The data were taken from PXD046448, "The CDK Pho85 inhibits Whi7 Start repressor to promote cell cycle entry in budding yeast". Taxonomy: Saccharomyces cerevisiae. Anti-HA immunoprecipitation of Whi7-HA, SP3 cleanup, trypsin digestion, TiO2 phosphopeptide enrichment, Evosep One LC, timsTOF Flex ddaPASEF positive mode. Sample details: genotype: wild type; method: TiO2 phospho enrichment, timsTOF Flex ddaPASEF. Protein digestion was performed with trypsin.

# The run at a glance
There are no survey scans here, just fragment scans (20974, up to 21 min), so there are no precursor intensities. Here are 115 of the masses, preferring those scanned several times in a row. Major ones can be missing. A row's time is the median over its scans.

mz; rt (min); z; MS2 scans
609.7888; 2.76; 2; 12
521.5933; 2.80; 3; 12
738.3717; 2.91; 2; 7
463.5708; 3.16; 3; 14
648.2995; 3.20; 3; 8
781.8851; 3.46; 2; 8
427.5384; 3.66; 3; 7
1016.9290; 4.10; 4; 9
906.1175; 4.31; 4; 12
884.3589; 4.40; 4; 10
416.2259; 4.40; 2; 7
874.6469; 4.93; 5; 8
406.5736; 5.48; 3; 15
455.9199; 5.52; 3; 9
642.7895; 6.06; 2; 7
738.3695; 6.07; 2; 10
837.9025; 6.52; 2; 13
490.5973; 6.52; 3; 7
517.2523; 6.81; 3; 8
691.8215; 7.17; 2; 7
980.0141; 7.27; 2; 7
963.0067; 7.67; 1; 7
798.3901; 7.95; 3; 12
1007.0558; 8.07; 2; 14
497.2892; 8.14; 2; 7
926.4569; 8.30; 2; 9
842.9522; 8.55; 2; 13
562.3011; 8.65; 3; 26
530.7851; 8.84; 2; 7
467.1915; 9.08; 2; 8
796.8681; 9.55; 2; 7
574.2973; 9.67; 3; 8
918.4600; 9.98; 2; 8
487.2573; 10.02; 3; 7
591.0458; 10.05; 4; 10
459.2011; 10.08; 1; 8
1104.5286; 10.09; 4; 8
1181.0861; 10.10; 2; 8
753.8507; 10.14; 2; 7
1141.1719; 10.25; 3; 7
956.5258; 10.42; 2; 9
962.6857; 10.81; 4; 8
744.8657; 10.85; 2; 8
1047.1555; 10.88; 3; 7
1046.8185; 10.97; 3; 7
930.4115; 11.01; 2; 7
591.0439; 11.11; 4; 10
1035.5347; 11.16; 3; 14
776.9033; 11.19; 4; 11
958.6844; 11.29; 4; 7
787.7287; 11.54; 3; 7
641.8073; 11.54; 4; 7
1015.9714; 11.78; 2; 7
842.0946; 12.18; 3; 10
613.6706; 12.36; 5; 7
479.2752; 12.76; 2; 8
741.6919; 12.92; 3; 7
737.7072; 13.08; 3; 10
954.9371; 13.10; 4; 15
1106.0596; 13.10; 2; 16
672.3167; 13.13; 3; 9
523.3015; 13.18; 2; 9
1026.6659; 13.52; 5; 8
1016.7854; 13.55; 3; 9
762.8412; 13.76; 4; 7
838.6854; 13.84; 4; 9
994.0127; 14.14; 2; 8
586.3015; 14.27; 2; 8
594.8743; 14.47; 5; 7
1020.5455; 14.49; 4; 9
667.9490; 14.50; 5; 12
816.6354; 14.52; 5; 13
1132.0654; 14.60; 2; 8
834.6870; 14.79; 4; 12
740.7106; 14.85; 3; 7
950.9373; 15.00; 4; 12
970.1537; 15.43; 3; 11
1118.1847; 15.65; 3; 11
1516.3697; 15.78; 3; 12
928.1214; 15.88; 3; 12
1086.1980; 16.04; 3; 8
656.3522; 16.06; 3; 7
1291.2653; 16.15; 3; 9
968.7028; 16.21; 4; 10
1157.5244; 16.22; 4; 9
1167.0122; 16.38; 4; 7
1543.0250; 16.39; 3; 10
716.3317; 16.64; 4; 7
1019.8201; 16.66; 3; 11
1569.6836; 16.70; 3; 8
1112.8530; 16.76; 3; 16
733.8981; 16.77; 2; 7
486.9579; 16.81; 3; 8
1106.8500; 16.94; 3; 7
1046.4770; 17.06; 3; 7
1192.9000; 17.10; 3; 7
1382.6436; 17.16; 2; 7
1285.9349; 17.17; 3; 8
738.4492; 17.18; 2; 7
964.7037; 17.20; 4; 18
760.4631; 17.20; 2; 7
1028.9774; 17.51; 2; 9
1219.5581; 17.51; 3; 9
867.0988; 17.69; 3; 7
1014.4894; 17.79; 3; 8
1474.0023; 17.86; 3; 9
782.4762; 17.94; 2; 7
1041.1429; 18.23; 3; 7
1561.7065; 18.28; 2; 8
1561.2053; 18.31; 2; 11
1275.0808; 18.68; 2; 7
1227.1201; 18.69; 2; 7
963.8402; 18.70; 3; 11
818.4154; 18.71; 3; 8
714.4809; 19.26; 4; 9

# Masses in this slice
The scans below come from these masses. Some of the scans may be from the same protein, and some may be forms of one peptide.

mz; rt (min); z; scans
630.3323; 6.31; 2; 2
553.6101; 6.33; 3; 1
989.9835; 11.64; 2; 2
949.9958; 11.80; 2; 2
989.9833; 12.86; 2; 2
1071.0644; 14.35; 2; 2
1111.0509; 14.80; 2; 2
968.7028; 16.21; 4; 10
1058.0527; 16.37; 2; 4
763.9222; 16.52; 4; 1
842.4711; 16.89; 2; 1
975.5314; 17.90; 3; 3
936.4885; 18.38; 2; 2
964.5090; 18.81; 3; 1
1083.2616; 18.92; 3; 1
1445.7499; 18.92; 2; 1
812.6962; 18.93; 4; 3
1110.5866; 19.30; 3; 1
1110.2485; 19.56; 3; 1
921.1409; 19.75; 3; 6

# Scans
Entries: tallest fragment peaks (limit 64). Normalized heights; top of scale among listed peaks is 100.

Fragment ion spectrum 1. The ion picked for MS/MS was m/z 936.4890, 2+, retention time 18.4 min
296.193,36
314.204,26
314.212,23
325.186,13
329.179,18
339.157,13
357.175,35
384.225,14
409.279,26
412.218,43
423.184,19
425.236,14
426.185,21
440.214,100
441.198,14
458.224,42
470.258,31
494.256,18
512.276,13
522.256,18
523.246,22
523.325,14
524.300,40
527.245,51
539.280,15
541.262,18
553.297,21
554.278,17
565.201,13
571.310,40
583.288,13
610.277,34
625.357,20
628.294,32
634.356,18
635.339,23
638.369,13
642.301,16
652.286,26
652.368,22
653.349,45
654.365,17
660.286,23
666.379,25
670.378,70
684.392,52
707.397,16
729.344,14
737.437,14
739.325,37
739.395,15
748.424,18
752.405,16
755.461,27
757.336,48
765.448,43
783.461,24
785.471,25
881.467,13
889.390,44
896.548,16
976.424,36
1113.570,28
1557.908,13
Top candidate: VLTINELISPNLDTESN - 90%
Source protein: Protein SRL3 (SRL3, P36167)
Annotated peaks:
| m/z | ion |
|---|---|
| 565.201 | y5 |
| 889.390 | y8 |
| 976.424 | y9 |
| 314.204 | b3 |
| 670.378 | b6 |
| 783.461 | b7 |
| 896.548 | b8 |
| 660.286 | y6-H2O |
| 296.193 | b3-H2O |
| 409.279 | b4-H2O |
| 523.325 | b5-H2O |
| 524.300 | b5-NH3 |
| 652.368 | b6-H2O |
| 653.349 | b6-NH3 |
| 765.448 | b7-H2O |
| 755.461 | a7 |
| 325.186 | int(PNL) |
| 357.175 | int(INE) |
| 412.218 | int(ISPN) |
| 440.214 | int(PNLD) |
| 458.224 | int(TINE) |
| 470.258 | int(INEL) |
| 541.262 | int(PNLDT) |

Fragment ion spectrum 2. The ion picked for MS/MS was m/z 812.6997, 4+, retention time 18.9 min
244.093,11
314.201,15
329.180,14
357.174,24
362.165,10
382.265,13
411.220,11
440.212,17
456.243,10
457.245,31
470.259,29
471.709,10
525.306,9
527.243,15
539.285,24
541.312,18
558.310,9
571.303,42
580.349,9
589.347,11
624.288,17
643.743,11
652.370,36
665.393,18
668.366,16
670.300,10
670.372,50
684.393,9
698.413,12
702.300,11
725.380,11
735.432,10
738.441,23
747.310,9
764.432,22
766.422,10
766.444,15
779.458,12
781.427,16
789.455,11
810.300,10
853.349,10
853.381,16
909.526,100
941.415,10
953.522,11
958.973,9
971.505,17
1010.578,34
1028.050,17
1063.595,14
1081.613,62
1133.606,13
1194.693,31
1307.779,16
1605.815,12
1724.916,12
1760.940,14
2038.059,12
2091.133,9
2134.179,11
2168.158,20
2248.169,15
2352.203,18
Top candidate: VLTINELISPNLDTESNSLLATPARKYFK - 90%
Source protein: Protein SRL3 (SRL3, P36167)
Annotated peaks:
| m/z | ion |
|---|---|
| 457.245 | y3 |
| 909.526 | y7 |
| 1010.578 | y8 |
| 1081.613 | y9 |
| 541.312 | y9^2 |
| 1724.916 | y15 |
| 2168.158 | y19 |
| 2352.203 | y21 |
| 670.372 | b6 |
| 1194.693 | b11 |
| 1307.779 | b12 |
| 440.212 | y3-NH3 |
| 589.347 | y10-NH3^2 |
| 789.455 | y14-H2O^2 |
| 2248.169 | y20-NH3 |
| 652.370 | b6-H2O |
| 766.444 | b7-NH3 |
| 1063.595 | b10-NH3 |
| 244.093 | int(NE) |
| 329.180 | int(TIN) |
| 357.174 | int(INE) |
| 470.259 | int(INEL) |
| 670.300 | int(PNLDTE) |

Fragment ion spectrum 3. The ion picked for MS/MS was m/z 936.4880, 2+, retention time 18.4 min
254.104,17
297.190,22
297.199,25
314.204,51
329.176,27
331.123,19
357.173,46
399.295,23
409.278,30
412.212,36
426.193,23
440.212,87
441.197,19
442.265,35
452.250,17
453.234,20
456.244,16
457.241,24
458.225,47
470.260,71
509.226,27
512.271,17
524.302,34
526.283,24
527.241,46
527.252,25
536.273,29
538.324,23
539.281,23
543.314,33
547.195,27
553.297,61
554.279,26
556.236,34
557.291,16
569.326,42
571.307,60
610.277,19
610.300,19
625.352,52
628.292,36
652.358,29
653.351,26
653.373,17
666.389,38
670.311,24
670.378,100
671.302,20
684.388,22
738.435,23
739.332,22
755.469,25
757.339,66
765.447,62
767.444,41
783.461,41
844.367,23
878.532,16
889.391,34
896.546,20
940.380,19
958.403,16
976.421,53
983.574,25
The same precursor as scan 1 and at about the same time. Recurring here: scan 1's b3, b6, b7, b8, y8 and y9.
Top candidate: VLTINELISPNLDTESN - 90%
Source protein: Protein SRL3 (SRL3, P36167)
Annotated peaks:
| m/z | ion |
|---|---|
| 889.391 | y8 |
| 976.421 | y9 |
| 314.204 | b3 |
| 670.378 | b6 |
| 783.461 | b7 |
| 896.546 | b8 |
| 983.574 | b9 |
| 331.123 | y3-H2O |
| 547.195 | y5-H2O |
| 958.403 | y9-H2O |
| 409.278 | b4-H2O |
| 524.302 | b5-NH3 |
| 652.358 | b6-H2O |
| 653.351 | b6-NH3 |
| 765.447 | b7-H2O |
| 878.532 | b8-H2O |
| 755.469 | a7 |
| 440.212 | int(PNLD) |
| 442.265 | int(LTIN) |
| 458.225 | int(TINE) |
| 470.260 | int(INEL) |

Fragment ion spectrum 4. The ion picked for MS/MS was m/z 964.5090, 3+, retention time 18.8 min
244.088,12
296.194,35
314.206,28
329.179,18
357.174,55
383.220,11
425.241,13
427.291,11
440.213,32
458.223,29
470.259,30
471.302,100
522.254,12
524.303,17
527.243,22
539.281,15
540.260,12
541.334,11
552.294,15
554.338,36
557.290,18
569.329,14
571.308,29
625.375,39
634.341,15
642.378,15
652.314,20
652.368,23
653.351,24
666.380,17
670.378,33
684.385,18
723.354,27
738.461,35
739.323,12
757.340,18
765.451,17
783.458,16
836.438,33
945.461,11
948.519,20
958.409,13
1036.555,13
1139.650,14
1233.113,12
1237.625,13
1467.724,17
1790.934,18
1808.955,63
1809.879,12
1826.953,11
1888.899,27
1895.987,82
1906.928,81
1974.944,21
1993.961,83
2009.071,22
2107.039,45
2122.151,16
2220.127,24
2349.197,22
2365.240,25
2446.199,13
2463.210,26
Top candidate: VLTINELISPNLDTESNSLLAT(+79.97)PARK picked at isotope +2 - 99%
Source protein: Protein SRL3 (SRL3, P36167)
Annotated peaks:
| m/z | ion |
|---|---|
| 471.302 | y4 |
| 652.314 | y5 |
| 723.354 | y6 |
| 836.438 | y7 |
| 1036.555 | y9 |
| 1237.625 | y11 |
| 1467.724 | y13 |
| 1809.879 | y16 |
| 1906.928 | y17 |
| 1993.961 | y18 |
| 2107.039 | y19 |
| 2220.127 | y20 |
| 2463.210 | y22 |
| 314.206 | b3 |
| 427.291 | b4 |
| 541.334 | b5 |
| 670.378 | b6 |
| 783.458 | b7 |
| 554.338 | y5-H3PO4 |
| 625.375 | y6-H3PO4 |
| 738.461 | y7-H3PO4 |
| 1139.650 | y11-H3PO4 |
| 1808.955 | y17-H3PO4 |
| 1888.899 | y17-H2O |
| 945.461 | y17-NH3^2 |
| 1895.987 | y18-H3PO4 |
| 2009.071 | y19-H3PO4 |
| 2122.151 | y20-H3PO4 |
| 2365.240 | y22-H3PO4 |
| 2446.199 | y22-NH3 |
| 296.194 | b3-H2O |
| 524.303 | b5-NH3 |
| 652.368 | b6-H2O |
| 653.351 | b6-NH3 |
| 765.451 | b7-H2O |
| 642.378 | a6 |
| 329.179 | int(TIN) |
| 357.174 | int(INE) |
| 440.213 | int(PNLD) |
| 458.223 | int(TINE) |
| 470.259 | int(INEL) |

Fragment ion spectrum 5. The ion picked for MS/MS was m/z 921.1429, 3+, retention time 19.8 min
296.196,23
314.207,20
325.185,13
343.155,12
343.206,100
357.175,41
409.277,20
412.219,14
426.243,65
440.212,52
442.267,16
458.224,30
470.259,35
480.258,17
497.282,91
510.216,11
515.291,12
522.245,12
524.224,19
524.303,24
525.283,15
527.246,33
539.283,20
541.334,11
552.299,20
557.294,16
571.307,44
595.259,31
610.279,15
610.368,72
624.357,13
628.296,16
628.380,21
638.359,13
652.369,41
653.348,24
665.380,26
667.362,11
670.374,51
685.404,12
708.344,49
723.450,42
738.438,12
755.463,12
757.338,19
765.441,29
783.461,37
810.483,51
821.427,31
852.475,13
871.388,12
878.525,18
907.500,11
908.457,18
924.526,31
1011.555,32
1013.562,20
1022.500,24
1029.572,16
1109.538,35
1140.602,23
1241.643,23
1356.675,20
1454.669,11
Against scan 2, this peptide measures about 486.36 Da lighter. The peaks in common include scan 2's b6. Shifted by that mass: that scan's y8 to 524.224 (y4 here), y9 to 595.259 (y5 here).
Top candidate: VLTINELISPNLDTESNSLLAT(+79.97)PAR - 99%
Source protein: Protein SRL3 (SRL3, P36167)
Annotated peaks:
| m/z | ion |
|---|---|
| 343.206 | y3 |
| 524.224 | y4 |
| 595.259 | y5 |
| 708.344 | y6 |
| 821.427 | y7 |
| 908.457 | y8 |
| 1022.500 | y9 |
| 1109.538 | y10 |
| 1454.669 | y13 |
| 314.207 | b3 |
| 541.334 | b5 |
| 670.374 | b6 |
| 783.461 | b7 |
| 426.243 | y4-H3PO4 |
| 497.282 | y5-H3PO4 |
| 610.368 | y6-H3PO4 |
| 723.450 | y7-H3PO4 |
| 810.483 | y8-H3PO4 |
| 924.526 | y9-H3PO4 |
| 1011.555 | y10-H3PO4 |
| 1140.602 | y11-H3PO4 |
| 1241.643 | y12-H3PO4 |
| 1356.675 | y13-H3PO4 |
| 296.196 | b3-H2O |
| 409.277 | b4-H2O |
| 524.303 | b5-NH3 |
| 652.369 | b6-H2O |
| 653.348 | b6-NH3 |
| 765.441 | b7-H2O |
| 878.525 | b8-H2O |
| 755.463 | a7 |
| 325.185 | int(PNL) |
| 357.175 | int(INE) |
| 412.219 | int(ISPN) |
| 440.212 | int(PNLD) |
| 442.267 | int(LTIN) |
| 458.224 | int(TINE) |
| 470.259 | int(INEL) |

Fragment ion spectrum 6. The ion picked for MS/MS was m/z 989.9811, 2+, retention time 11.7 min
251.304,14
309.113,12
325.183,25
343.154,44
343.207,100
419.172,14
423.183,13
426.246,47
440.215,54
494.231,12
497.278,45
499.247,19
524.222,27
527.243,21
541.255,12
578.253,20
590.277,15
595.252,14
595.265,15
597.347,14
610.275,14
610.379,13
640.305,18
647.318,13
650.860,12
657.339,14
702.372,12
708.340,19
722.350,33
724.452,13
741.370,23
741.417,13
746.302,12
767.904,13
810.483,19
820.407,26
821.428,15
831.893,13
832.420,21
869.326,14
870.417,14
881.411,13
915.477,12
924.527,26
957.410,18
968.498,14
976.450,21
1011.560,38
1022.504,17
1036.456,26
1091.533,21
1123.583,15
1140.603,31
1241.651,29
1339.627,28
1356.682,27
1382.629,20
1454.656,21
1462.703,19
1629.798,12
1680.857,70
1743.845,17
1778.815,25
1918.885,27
Against scan 5, the neutral mass is about 782.46 Da lighter. Shared peaks include scan 5's y3, y4, y5, y6, y7, y9 and y13.
Top candidate: ISPNLDTESNSLLAT(+79.97)PAR - 99%
Source protein: Protein SRL3 (SRL3, P36167)
Annotated peaks:
| m/z | ion |
|---|---|
| 343.207 | y3 |
| 524.222 | y4 |
| 595.265 | y5 |
| 708.340 | y6 |
| 821.428 | y7 |
| 1022.504 | y9 |
| 1339.627 | y12 |
| 1454.656 | y13 |
| 1778.815 | y16 |
| 741.370 | b7 |
| 870.417 | b8 |
| 426.246 | y4-H3PO4 |
| 497.278 | y5-H3PO4 |
| 810.483 | y8-H3PO4 |
| 924.527 | y9-H3PO4 |
| 1011.560 | y10-H3PO4 |
| 1091.533 | y10-H2O |
| 1140.603 | y11-H3PO4 |
| 1241.651 | y12-H3PO4 |
| 1356.682 | y13-H3PO4 |
| 1680.857 | y16-H3PO4 |
| 881.411 | y16-NH3^2 |
| 440.215 | int(PNLD) |

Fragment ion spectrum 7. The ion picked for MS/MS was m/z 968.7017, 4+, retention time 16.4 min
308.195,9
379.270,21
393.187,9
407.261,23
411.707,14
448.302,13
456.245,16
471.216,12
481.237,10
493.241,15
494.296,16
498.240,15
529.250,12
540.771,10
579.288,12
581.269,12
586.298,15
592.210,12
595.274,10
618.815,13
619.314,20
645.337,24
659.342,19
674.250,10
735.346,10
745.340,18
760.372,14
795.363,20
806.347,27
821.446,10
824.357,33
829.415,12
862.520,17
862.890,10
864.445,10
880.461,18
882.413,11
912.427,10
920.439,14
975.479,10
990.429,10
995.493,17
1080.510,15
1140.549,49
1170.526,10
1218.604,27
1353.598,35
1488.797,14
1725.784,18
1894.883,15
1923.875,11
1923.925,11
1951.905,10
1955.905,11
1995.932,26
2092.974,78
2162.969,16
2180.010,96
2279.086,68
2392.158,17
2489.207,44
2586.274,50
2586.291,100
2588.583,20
Top candidate: SKNAEM(+15.99)FPS(+79.97)PTPPLVSPTAVIEEENDDSVREFSR - 60%; alternatively SKNAEM(+15.99)FPSPT(+79.97)PPLVSPTAVIEEENDDSVREFSR - 20%; alternatively S(+79.97)KNAEM(+15.99)FPSPTPPLVSPTAVIEEENDDSVREFSR - 10%
The site of the modification is ambiguous.
Source protein: Protein SRL3 (SRL3, P36167)
Annotated peaks (top candidate):
| m/z | ion |
|---|---|
| 880.461 | y7 |
| 995.493 | y8 |
| 498.240 | y8^2 |
| 1353.598 | y11 |
| 806.347 | y13^2 |
| 862.890 | y14^2 |
| 912.427 | y15^2 |
| 1894.883 | y16 |
| 1995.932 | y17 |
| 2092.974 | y18 |
| 2180.010 | y19 |
| 2279.086 | y20 |
| 760.372 | y20^3 |
| 2392.158 | y21 |
| 2489.207 | y22 |
| 2586.274 | y23 |
| 824.357 | b7 |
| 2162.969 | y19-NH3 |
| 990.429 | b9-H3PO4 |
| 308.195 | int(PPL) |
| 494.296 | int(PPLVS) |

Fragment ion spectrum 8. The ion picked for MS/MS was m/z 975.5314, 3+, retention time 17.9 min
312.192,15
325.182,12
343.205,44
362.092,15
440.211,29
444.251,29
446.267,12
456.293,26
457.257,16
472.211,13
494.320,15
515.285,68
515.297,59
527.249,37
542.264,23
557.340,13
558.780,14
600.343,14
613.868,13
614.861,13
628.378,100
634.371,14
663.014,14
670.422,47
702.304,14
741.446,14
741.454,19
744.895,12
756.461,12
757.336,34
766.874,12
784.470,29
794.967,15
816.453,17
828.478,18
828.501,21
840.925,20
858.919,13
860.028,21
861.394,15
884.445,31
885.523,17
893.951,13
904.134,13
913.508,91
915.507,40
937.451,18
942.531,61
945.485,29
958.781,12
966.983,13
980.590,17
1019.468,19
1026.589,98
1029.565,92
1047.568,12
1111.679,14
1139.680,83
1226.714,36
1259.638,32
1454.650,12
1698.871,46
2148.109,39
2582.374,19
Top candidate: SRVLTINELISPNLDTESNSLLATPAR - 99%
Source protein: Protein SRL3 (SRL3, P36167)
Annotated peaks:
| m/z | ion |
|---|---|
| 444.251 | y4 |
| 515.297 | y5 |
| 628.378 | y6 |
| 741.454 | y7 |
| 828.501 | y8 |
| 942.531 | y9 |
| 1029.565 | y10 |
| 515.285 | y10^2 |
| 1259.638 | y12 |
| 1698.871 | y16 |
| 343.205 | b3 |
| 456.293 | b4 |
| 557.340 | b5 |
| 670.422 | b6 |
| 784.470 | b7 |
| 913.508 | b8 |
| 457.257 | b8^2 |
| 1026.589 | b9 |
| 1139.680 | b10 |
| 1226.714 | b11 |
| 613.868 | b11^2 |
| 2582.374 | b24 |
| 840.925 | y16-H2O^2 |
| 884.445 | y17-H2O^2 |
| 1111.679 | a10 |
| 440.211 | int(PNLD) |

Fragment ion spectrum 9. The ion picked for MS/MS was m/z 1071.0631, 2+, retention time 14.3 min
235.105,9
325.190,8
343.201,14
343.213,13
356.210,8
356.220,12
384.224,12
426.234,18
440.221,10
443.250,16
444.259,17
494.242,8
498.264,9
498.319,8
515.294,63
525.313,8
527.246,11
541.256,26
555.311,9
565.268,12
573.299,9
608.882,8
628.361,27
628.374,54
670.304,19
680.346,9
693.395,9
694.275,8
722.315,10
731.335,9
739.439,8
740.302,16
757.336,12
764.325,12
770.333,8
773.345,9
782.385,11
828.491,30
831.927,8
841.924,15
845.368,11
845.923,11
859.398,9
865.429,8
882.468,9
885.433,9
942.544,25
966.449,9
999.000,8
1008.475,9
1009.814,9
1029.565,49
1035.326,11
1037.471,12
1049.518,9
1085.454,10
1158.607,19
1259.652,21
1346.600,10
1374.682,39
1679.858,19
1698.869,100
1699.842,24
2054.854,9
Compared with scan 8, this peptide measures about 783.46 Da lighter. The peaks in common include scan 8's y4, y5, y6, y8, y9, y10, y12 and y16. Shifted by that mass: that scan's b10 to 356.220 (b3 here), b11 to 443.250 (b4 here).
Top candidate: ELISPNLDTESNSLLATPAR - 99%
Source protein: Protein SRL3 (SRL3, P36167)
Annotated peaks:
| m/z | ion |
|---|---|
| 343.213 | y3 |
| 444.259 | y4 |
| 515.294 | y5 |
| 628.374 | y6 |
| 828.491 | y8 |
| 942.544 | y9 |
| 1029.565 | y10 |
| 1158.607 | y11 |
| 1259.652 | y12 |
| 1374.682 | y13 |
| 1698.869 | y16 |
| 356.220 | b3 |
| 443.250 | b4 |
| 882.468 | b8 |
| 498.264 | y5-NH3 |
| 865.429 | b8-NH3 |
| 1679.858 | b16-H2O |
| 670.304 | int(PNLDTE) |

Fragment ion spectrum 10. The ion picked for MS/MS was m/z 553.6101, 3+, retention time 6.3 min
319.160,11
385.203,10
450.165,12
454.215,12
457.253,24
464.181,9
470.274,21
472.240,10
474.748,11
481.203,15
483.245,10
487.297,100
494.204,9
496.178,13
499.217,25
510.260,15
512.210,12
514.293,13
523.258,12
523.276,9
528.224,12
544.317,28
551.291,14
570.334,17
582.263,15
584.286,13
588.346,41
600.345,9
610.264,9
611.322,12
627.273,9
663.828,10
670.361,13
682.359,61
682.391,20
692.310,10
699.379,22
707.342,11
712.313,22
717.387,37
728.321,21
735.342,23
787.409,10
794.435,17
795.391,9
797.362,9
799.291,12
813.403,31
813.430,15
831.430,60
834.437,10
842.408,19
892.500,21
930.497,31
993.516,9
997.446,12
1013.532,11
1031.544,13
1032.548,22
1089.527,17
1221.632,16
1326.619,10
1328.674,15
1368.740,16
Top candidate: TPNWETVNETPKSR - 90%
Source protein: Protein SRL3 (SRL3, P36167)
Annotated peaks:
| m/z | ion |
|---|---|
| 487.297 | y4 |
| 588.346 | y5 |
| 717.387 | y6 |
| 831.430 | y7 |
| 930.497 | y8 |
| 1031.544 | y9 |
| 470.274 | y4-NH3 |
| 570.334 | y5-H2O |
| 699.379 | y6-H2O |
| 1013.532 | y9-H2O |
| 610.264 | b5-H2O |

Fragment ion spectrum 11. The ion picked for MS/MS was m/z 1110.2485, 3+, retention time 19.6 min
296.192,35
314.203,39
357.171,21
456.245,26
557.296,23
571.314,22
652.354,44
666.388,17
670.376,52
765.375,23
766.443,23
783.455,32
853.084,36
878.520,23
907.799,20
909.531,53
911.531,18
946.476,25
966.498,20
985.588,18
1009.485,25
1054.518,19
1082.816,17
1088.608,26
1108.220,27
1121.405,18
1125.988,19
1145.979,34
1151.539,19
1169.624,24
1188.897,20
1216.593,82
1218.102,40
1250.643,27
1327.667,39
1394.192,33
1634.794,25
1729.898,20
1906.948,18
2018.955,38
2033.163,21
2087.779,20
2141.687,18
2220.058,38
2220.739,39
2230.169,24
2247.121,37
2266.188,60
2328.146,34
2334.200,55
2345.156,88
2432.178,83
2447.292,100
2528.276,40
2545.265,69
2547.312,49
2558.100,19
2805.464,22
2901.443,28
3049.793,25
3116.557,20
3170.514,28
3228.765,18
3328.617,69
Top candidate: VLTINELISPNLDTESNSLLAT(+79.97)PARKYFK picked at isotope +1 - 70%; alternatively VLTINELISPNLDT(+79.97)ESNSLLATPARKYFK picked at isotope +1 - 5%; alternatively VLTINELISPNLDTESNS(+79.97)LLATPARKYFK picked at isotope +1 - 5%; alternatively another sequence or form - 20%
The site of the modification is ambiguous.
Source protein: Protein SRL3 (SRL3, P36167)
Annotated peaks (top candidate):
| m/z | ion |
|---|---|
| 909.531 | y7 |
| 2345.156 | y20 |
| 2432.178 | y21 |
| 1216.593 | y21^2 |
| 2545.265 | y22 |
| 1394.192 | y24^2 |
| 2901.443 | y25 |
| 314.203 | b3 |
| 670.376 | b6 |
| 783.455 | b7 |
| 2328.146 | y20-NH3 |
| 2334.200 | y21-H3PO4 |
| 2447.292 | y22-H3PO4 |
| 2528.276 | y22-NH3 |
| 296.192 | b3-H2O |
| 652.354 | b6-H2O |
| 766.443 | b7-NH3 |
| 878.520 | b8-H2O |

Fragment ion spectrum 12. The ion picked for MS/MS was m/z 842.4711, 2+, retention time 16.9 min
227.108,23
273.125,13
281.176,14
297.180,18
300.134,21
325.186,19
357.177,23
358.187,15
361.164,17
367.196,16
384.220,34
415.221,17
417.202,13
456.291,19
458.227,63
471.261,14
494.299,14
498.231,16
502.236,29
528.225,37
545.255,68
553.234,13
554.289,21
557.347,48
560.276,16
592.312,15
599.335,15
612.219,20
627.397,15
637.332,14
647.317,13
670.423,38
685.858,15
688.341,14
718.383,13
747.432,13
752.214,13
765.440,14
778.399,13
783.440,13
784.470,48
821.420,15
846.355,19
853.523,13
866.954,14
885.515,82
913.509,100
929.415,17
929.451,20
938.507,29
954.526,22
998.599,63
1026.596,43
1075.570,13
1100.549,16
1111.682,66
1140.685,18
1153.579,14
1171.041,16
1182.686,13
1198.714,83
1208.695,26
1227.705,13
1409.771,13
Against scan 8, the neutral mass is about 1240.64 Da lighter. Recurring here: scan 8's b4, b5, b6, b7, b8 and b9. Moved by the same mass: that scan's y16 to 458.227 (y4 here).
Top candidate: SRVLTINELISPNLD - 99%
Source protein: Protein SRL3 (SRL3, P36167)
Annotated peaks:
| m/z | ion |
|---|---|
| 458.227 | y4 |
| 545.255 | y5 |
| 456.291 | b4 |
| 557.347 | b5 |
| 670.423 | b6 |
| 784.470 | b7 |
| 913.509 | b8 |
| 1026.596 | b9 |
| 528.225 | y5-NH3 |
| 384.220 | b7-NH3^2 |
| 1208.695 | b11-H2O |
| 885.515 | a8 |
| 998.599 | a9 |
| 325.186 | int(PNL) |
| 357.177 | int(INE) |

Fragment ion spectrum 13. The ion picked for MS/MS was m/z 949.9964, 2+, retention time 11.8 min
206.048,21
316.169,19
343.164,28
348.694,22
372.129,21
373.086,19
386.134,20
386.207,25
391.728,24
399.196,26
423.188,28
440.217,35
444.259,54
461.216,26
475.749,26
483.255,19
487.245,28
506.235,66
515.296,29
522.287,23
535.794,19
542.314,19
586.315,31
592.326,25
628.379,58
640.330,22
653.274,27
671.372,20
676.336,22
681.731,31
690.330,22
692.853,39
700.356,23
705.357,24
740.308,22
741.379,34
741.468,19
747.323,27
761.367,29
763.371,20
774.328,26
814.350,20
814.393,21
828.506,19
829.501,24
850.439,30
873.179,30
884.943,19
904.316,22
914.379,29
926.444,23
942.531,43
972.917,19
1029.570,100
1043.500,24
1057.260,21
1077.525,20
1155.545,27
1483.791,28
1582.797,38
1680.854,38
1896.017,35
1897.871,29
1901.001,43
Compared with scan 6, this peptide measures about 79.97 Da lighter. Shared peaks include that scan's b7. Moved by the same mass: scan 6's y4 to 444.259, y5 to 515.296, y6 to 628.379, y7 to 741.468, y9 to 942.531.
Top candidate: ISPNLDTESNSLLATPAR - 99%
Source protein: Protein SRL3 (SRL3, P36167)
Annotated peaks:
| m/z | ion |
|---|---|
| 444.259 | y4 |
| 515.296 | y5 |
| 628.379 | y6 |
| 741.468 | y7 |
| 828.506 | y8 |
| 942.531 | y9 |
| 1029.570 | y10 |
| 640.330 | b6 |
| 741.379 | b7 |
| 1680.854 | y16-H2O |
| 884.943 | y17-NH3^2 |
| 343.164 | int(NLD) |
| 440.217 | int(PNLD) |

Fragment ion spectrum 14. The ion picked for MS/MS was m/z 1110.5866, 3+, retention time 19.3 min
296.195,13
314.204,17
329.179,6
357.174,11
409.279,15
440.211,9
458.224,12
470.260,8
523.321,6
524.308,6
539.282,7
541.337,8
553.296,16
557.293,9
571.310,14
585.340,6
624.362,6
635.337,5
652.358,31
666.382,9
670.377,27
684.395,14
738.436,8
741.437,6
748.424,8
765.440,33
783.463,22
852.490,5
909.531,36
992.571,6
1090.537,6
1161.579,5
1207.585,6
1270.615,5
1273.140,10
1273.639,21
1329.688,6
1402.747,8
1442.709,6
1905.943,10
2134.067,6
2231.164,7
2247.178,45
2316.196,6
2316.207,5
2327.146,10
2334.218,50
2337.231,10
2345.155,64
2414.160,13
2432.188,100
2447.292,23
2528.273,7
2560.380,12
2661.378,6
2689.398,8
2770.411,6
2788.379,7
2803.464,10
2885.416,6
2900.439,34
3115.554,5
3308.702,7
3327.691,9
Top candidate: VLTINELISPNLDTESNSLLAT(+79.97)PARKYFK picked at isotope +2 - 99%
Source protein: Protein SRL3 (SRL3, P36167)
Annotated peaks:
| m/z | ion |
|---|---|
| 585.340 | y4 |
| 741.437 | y5 |
| 909.531 | y7 |
| 1090.537 | y8 |
| 1161.579 | y9 |
| 1905.943 | y16 |
| 2134.067 | y18 |
| 2345.155 | y20 |
| 2432.188 | y21 |
| 1273.140 | y22^2 |
| 1329.688 | y23^2 |
| 3115.554 | y27 |
| 314.204 | b3 |
| 541.337 | b5 |
| 670.377 | b6 |
| 783.463 | b7 |
| 440.211 | y3-NH3 |
| 992.571 | y8-H3PO4 |
| 2247.178 | y20-H3PO4 |
| 2327.146 | y20-H2O |
| 2334.218 | y21-H3PO4 |
| 2414.160 | y21-H2O |
| 1207.585 | y21-H2O^2 |
| 2447.292 | y22-H3PO4 |
| 2528.273 | y22-NH3 |
| 2560.380 | y23-H3PO4 |
| 2689.398 | y24-H3PO4 |
| 2770.411 | y24-NH3 |
| 2803.464 | y25-H3PO4 |
| 1442.709 | y25-NH3^2 |
| 296.195 | b3-H2O |
| 409.279 | b4-H2O |
| 523.321 | b5-H2O |
| 524.308 | b5-NH3 |
| 652.358 | b6-H2O |
| 765.440 | b7-H2O |
| 458.224 | int(TINE) |
| 470.260 | int(INEL) |
| 1273.639 | y22^2 M+1 |

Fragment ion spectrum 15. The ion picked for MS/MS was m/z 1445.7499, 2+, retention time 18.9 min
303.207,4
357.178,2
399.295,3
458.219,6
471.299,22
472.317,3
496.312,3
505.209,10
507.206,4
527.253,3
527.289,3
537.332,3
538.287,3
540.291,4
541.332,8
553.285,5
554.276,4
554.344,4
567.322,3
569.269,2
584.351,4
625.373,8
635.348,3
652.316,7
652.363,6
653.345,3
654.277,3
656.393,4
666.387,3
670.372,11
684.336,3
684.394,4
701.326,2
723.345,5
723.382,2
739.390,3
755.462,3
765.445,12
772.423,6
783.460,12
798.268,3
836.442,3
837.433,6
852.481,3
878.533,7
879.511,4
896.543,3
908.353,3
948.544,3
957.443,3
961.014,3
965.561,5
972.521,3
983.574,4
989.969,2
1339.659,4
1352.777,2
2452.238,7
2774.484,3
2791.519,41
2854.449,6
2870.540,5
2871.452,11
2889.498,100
Top candidate: VLTINELISPN(+0.98)LDTESNSLLAT(+79.97)PARK - 35%; alternatively VLTINELISPNLDTESN(+0.98)SLLAT(+79.97)PARK - 30%; alternatively VLTINELISPNLDTESNSLLAT(+79.97)PARK picked at isotope +1 - 20%
Deamidation and a 13C precursor both add about 1 Da.
Source protein: Protein SRL3 (SRL3, P36167)
Annotated peaks (top candidate):
| m/z | ion |
|---|---|
| 471.299 | y4 |
| 652.316 | y5 |
| 723.345 | y6 |
| 836.442 | y7 |
| 1339.659 | y24^2 |
| 541.332 | b5 |
| 670.372 | b6 |
| 783.460 | b7 |
| 896.543 | b8 |
| 983.574 | b9 |
| 554.344 | y5-H3PO4 |
| 625.373 | y6-H3PO4 |
| 652.363 | b6-H2O |
| 653.345 | b6-NH3 |
| 765.445 | b7-H2O |
| 878.533 | b8-H2O |
| 879.511 | b8-NH3 |
| 965.561 | b9-H2O |
| 755.462 | a7 |
| 357.178 | int(INE) |

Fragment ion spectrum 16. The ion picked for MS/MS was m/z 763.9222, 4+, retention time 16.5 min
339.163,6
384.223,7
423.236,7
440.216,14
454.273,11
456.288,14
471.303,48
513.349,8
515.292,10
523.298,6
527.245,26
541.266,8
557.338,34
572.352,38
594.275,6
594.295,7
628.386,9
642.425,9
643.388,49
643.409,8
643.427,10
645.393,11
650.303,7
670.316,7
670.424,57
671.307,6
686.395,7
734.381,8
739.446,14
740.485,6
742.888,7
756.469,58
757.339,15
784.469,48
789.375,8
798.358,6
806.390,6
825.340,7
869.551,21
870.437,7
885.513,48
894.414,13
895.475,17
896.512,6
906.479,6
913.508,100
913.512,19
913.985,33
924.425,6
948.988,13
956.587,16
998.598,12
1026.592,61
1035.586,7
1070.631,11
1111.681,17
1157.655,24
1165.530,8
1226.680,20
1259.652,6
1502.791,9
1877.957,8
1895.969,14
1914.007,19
Compared with scan 8, the neutral mass is about 128.09 Da heavier. The peaks in common include scan 8's b4, b5, b6, b7, b8 and b9. Moved by the same mass: scan 8's y4 to 572.352 (y5 here), y5 to 643.388 (y6 here), y6 to 756.469 (y7 here), y7 to 869.551 (y8 here), y8 to 956.587 (y9 here).
Top candidate: SRVLTINELISPNLDTESNSLLATPARK - 99%
Source protein: Protein SRL3 (SRL3, P36167)
Annotated peaks:
| m/z | ion |
|---|---|
| 471.303 | y4 |
| 572.352 | y5 |
| 643.388 | y6 |
| 756.469 | y7 |
| 869.551 | y8 |
| 956.587 | y9 |
| 1070.631 | y10 |
| 1157.655 | y11 |
| 1502.791 | y14 |
| 913.985 | y17^2 |
| 1914.007 | y18 |
| 456.288 | b4 |
| 557.338 | b5 |
| 670.424 | b6 |
| 784.469 | b7 |
| 913.512 | b8 |
| 1026.592 | b9 |
| 454.273 | y4-NH3 |
| 739.446 | y7-NH3 |
| 742.888 | y14-H2O^2 |
| 1895.969 | y18-H2O |
| 948.988 | y18-NH3^2 |
| 384.223 | b7-NH3^2 |
| 642.425 | a6 |
| 885.513 | a8 |
| 998.598 | a9 |
| 440.216 | int(PNLD) |

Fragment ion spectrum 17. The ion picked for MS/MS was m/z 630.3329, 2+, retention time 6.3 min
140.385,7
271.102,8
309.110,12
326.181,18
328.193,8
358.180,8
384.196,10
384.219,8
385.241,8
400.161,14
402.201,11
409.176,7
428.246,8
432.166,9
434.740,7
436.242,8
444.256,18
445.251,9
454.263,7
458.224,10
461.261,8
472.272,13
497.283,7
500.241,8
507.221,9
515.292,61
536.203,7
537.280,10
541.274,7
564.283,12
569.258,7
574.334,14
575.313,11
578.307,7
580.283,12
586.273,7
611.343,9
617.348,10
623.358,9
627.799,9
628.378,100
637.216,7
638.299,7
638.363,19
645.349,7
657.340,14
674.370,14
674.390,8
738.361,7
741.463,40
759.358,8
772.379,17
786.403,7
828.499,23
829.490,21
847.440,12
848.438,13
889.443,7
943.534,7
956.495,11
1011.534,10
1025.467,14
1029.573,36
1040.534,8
Relative to scan 13, the neutral mass is about 639.33 Da lighter. The peaks in common include that scan's y4, y5, y6, y7, y8 and y10.
Top candidate: TESNSLLATPAR - 99%
Source protein: Protein SRL3 (SRL3, P36167)
Annotated peaks:
| m/z | ion |
|---|---|
| 444.256 | y4 |
| 515.292 | y5 |
| 628.378 | y6 |
| 741.463 | y7 |
| 828.499 | y8 |
| 1029.573 | y10 |
| 432.166 | b4 |
| 326.181 | y3-NH3 |
| 497.283 | y5-H2O |
| 611.343 | y6-NH3 |
| 402.201 | int(SNSL) |

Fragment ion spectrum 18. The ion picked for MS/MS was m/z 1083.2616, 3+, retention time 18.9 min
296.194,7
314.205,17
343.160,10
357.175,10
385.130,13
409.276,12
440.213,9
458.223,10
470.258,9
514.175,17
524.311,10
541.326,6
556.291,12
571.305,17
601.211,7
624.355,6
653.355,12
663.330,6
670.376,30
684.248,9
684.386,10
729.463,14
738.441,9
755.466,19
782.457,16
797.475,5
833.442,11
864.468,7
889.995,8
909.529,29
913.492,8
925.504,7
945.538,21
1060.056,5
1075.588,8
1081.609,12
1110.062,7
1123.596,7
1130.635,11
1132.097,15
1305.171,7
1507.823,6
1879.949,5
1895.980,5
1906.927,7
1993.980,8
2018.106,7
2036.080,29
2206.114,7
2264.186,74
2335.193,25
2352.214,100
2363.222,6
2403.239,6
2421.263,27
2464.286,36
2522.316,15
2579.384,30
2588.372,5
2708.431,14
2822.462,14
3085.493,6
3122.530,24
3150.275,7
The same neutral mass as scan 2, in a different charge state and at about the same time. The peaks in common include that scan's b6, y7, y9 and y21.
Top candidate: VLTINELISPNLDTESNSLLATPARKYFK - 90%
Source protein: Protein SRL3 (SRL3, P36167)
Annotated peaks:
| m/z | ion |
|---|---|
| 909.529 | y7 |
| 1081.609 | y9 |
| 913.492 | y16^2 |
| 2352.214 | y21 |
| 314.205 | b3 |
| 670.376 | b6 |
| 440.213 | y3-NH3 |
| 2335.193 | y21-NH3 |
| 296.194 | b3-H2O |
| 409.276 | b4-H2O |
| 524.311 | b5-NH3 |
| 653.355 | b6-NH3 |
| 343.160 | int(NLD) |
| 357.175 | int(INE) |
| 458.223 | int(TINE) |
| 470.258 | int(INEL) |

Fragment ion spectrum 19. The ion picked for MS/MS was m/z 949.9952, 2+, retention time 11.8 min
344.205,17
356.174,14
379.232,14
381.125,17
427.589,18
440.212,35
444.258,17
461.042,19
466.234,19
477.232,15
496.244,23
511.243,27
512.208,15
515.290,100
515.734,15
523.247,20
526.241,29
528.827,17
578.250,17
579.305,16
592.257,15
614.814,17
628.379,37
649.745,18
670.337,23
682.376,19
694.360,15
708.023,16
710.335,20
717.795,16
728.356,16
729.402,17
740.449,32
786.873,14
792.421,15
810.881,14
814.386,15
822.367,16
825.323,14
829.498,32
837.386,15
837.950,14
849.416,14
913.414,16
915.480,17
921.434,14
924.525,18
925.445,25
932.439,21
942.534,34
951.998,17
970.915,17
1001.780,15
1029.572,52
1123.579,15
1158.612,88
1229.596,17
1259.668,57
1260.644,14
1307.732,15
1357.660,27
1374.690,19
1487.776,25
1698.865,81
The same precursor as scan 13 and at about the same time. Recurring here: scan 13's y4, y5, y6, y9 and y10.
Top candidate: ISPNLDTESNSLLATPAR - 99%
Source protein: Protein SRL3 (SRL3, P36167)
Annotated peaks:
| m/z | ion |
|---|---|
| 444.258 | y4 |
| 515.290 | y5 |
| 628.379 | y6 |
| 942.534 | y9 |
| 1029.572 | y10 |
| 1158.612 | y11 |
| 1259.668 | y12 |
| 1374.690 | y13 |
| 1487.776 | y14 |
| 1698.865 | y16 |
| 924.525 | y9-H2O |
| 1357.660 | y13-NH3 |
| 440.212 | int(PNLD) |

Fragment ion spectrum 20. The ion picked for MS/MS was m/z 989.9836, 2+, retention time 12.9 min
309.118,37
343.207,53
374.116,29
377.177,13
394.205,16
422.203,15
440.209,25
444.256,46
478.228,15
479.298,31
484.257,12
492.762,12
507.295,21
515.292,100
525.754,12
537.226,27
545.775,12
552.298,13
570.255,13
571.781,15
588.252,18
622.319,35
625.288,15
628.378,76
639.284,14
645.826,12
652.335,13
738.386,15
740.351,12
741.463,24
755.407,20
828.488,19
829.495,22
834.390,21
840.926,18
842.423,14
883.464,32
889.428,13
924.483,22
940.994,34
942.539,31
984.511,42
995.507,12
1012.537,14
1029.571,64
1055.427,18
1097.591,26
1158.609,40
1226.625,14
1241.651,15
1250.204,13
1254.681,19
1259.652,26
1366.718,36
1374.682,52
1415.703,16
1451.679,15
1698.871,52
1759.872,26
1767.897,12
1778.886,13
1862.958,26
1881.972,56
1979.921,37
Compared with scan 13, the neutral mass is about 79.97 Da heavier. Shared peaks include that scan's y4, y5, y6, y7, y8, y9 and y10.
Top candidate: IS(+79.97)PNLDTESNSLLATPAR - 99%
Source protein: Protein SRL3 (SRL3, P36167)
Annotated peaks:
| m/z | ion |
|---|---|
| 343.207 | y3 |
| 444.256 | y4 |
| 515.292 | y5 |
| 628.378 | y6 |
| 741.463 | y7 |
| 828.488 | y8 |
| 942.539 | y9 |
| 1029.571 | y10 |
| 1158.609 | y11 |
| 1259.652 | y12 |
| 1374.682 | y13 |
| 1698.871 | y16 |
| 1012.537 | y10-NH3 |
| 1241.651 | y12-H2O |
| 840.926 | y16-H2O^2 |
| 1767.897 | y17-H3PO4 |
| 394.205 | b4-H3PO4 |
| 507.295 | b5-H3PO4 |
| 588.252 | b5-NH3 |
| 622.319 | b6-H3PO4 |
| 940.994 | precursor-H3PO4^2 |

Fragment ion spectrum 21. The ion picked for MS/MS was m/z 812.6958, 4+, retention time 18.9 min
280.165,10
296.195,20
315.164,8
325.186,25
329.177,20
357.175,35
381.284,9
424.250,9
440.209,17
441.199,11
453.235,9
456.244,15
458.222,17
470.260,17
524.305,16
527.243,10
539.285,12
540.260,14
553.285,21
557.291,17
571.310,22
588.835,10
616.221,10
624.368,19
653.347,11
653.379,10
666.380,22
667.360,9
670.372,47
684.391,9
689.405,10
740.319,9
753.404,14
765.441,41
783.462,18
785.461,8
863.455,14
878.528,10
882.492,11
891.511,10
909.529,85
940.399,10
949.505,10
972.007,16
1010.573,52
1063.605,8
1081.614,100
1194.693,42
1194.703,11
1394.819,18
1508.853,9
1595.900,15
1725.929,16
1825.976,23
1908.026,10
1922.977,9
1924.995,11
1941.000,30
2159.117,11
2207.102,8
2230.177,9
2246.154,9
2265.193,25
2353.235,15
The same neutral mass as scan 18, at another charge and at about the same time. Recurring here: scan 18's b6, y7 and y9.
Top candidate: VLTINELISPNLDTESNSLLATPARKYFK - 90%
Source protein: Protein SRL3 (SRL3, P36167)
Annotated peaks:
| m/z | ion |
|---|---|
| 909.529 | y7 |
| 1010.573 | y8 |
| 1081.614 | y9 |
| 1194.703 | y10 |
| 1394.819 | y12 |
| 1508.853 | y13 |
| 1595.900 | y14 |
| 1825.976 | y16 |
| 2265.193 | y20 |
| 670.372 | b6 |
| 783.462 | b7 |
| 1194.693 | b11 |
| 1941.000 | b18 |
| 689.405 | y12-NH3^2 |
| 296.195 | b3-H2O |
| 524.305 | b5-NH3 |
| 653.347 | b6-NH3 |
| 765.441 | b7-H2O |
| 878.528 | b8-H2O |
| 1063.605 | b10-NH3 |
| 1922.977 | b18-H2O |
| 325.186 | int(PNL) |
| 357.175 | int(INE) |
| 458.222 | int(TINE) |
| 470.260 | int(INEL) |

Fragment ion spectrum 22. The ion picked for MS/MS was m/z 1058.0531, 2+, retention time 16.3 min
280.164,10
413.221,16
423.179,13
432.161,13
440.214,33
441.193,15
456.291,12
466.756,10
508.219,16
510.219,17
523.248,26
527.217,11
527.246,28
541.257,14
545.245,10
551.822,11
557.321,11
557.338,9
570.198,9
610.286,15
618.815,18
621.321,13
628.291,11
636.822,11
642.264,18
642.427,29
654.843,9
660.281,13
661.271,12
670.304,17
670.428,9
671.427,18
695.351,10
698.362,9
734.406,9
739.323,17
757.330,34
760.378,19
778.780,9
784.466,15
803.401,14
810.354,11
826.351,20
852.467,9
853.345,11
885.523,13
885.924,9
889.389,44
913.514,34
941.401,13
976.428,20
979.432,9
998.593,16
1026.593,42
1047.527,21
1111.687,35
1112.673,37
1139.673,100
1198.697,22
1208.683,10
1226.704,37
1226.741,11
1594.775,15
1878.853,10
Against scan 1, this peptide measures about 243.13 Da heavier. Shared peaks include that scan's y8 and y9. Moved by the same mass: scan 1's b3 to 557.338 (b5 here), b6 to 913.514 (b8 here), b7 to 1026.593 (b9 here), b8 to 1139.673 (b10 here).
Top candidate: SRVLTINELISPNLDTESN - 90%
Source protein: Protein SRL3 (SRL3, P36167)
Annotated peaks:
| m/z | ion |
|---|---|
| 889.389 | y8 |
| 976.428 | y9 |
| 456.291 | b4 |
| 557.338 | b5 |
| 670.428 | b6 |
| 784.466 | b7 |
| 913.514 | b8 |
| 1026.593 | b9 |
| 1139.673 | b10 |
| 1226.704 | b11 |
| 660.281 | y6-H2O |
| 661.271 | y6-NH3 |
| 1208.683 | b11-H2O |
| 642.427 | a6 |
| 998.593 | a9 |
| 1111.687 | a10 |
| 440.214 | int(PNLD) |
| 541.257 | int(PNLDT) |
| 670.304 | int(PNLDTE) |

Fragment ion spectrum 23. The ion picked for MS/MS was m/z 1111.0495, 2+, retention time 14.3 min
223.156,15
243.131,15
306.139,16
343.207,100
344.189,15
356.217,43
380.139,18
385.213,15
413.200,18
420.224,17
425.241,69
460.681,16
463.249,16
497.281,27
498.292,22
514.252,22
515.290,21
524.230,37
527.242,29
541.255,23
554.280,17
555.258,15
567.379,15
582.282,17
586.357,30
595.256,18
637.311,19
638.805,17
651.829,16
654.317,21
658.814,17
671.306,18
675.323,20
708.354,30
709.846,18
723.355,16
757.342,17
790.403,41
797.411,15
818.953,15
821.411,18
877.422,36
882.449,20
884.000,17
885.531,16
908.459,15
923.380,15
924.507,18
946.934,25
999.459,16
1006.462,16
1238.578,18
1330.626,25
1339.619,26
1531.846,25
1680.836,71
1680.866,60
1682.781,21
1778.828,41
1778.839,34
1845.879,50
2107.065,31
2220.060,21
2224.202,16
Against scan 9, this peptide measures about 79.97 Da heavier. The peaks in common include scan 9's b3, b8 and y3. Shifted by that mass: that scan's y4 to 524.230, y5 to 595.256, y6 to 708.354, y8 to 908.459, y11 to 1238.578.
Top candidate: ELISPNLDTESNSLLAT(+79.97)PAR - 99%
Source protein: Protein SRL3 (SRL3, P36167)
Annotated peaks:
| m/z | ion |
|---|---|
| 343.207 | y3 |
| 524.230 | y4 |
| 595.256 | y5 |
| 708.354 | y6 |
| 908.459 | y8 |
| 1238.578 | y11 |
| 1339.619 | y12 |
| 1778.828 | y16 |
| 243.131 | b2 |
| 356.217 | b3 |
| 882.449 | b8 |
| 497.281 | y5-H3PO4 |
| 1680.866 | y16-H3PO4 |
| 425.241 | b4-H2O |
| 637.311 | b6-NH3 |
| 1680.836 | b16-NH3 |

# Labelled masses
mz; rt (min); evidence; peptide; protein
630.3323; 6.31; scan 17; TESNSLLATPAR; SRL3
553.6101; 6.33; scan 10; TPNWETVNETPKSR; SRL3
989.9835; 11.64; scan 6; ISPNLDTESNSLLAT(+79.97)PAR; SRL3
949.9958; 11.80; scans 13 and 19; ISPNLDTESNSLLATPAR; SRL3
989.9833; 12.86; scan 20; IS(+79.97)PNLDTESNSLLATPAR; SRL3
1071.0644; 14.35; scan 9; ELISPNLDTESNSLLATPAR; SRL3
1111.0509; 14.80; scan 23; ELISPNLDTESNSLLAT(+79.97)PAR; SRL3
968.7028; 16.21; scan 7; SKNAEM(+15.99)FPS(+79.97)PTPPLVSPTAVIEEENDDSVREFSR (site uncertain); SRL3
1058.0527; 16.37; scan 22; SRVLTINELISPNLDTESN; SRL3
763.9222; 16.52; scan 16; SRVLTINELISPNLDTESNSLLATPARK; SRL3
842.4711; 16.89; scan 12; SRVLTINELISPNLD; SRL3
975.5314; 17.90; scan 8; SRVLTINELISPNLDTESNSLLATPAR; SRL3
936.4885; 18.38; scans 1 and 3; VLTINELISPNLDTESN; SRL3
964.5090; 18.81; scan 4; VLTINELISPNLDTESNSLLAT(+79.97)PARK picked at isotope +2; SRL3
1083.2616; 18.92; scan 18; VLTINELISPNLDTESNSLLATPARKYFK; SRL3
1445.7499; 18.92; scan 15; VLTINELISPN(+0.98)LDTESNSLLAT(+79.97)PARK (uncertain); SRL3
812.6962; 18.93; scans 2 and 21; VLTINELISPNLDTESNSLLATPARKYFK; SRL3
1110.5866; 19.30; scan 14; VLTINELISPNLDTESNSLLAT(+79.97)PARKYFK picked at isotope +2; SRL3
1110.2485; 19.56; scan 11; VLTINELISPNLDTESNSLLAT(+79.97)PARKYFK picked at isotope +1 (site uncertain); SRL3
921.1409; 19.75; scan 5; VLTINELISPNLDTESNSLLAT(+79.97)PAR; SRL3

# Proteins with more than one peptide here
- Scans 1, 2, 3, 4, 5, 6, 7, 8, 9, 10, 11, 12, 13, 14, 15, 16, 17, 18, 19, 20, 21, 22 and 23: 13 peptides of Protein SRL3 (SRL3, P36167). These scans cover residues 5-47 and 90-123 of its 246 residues.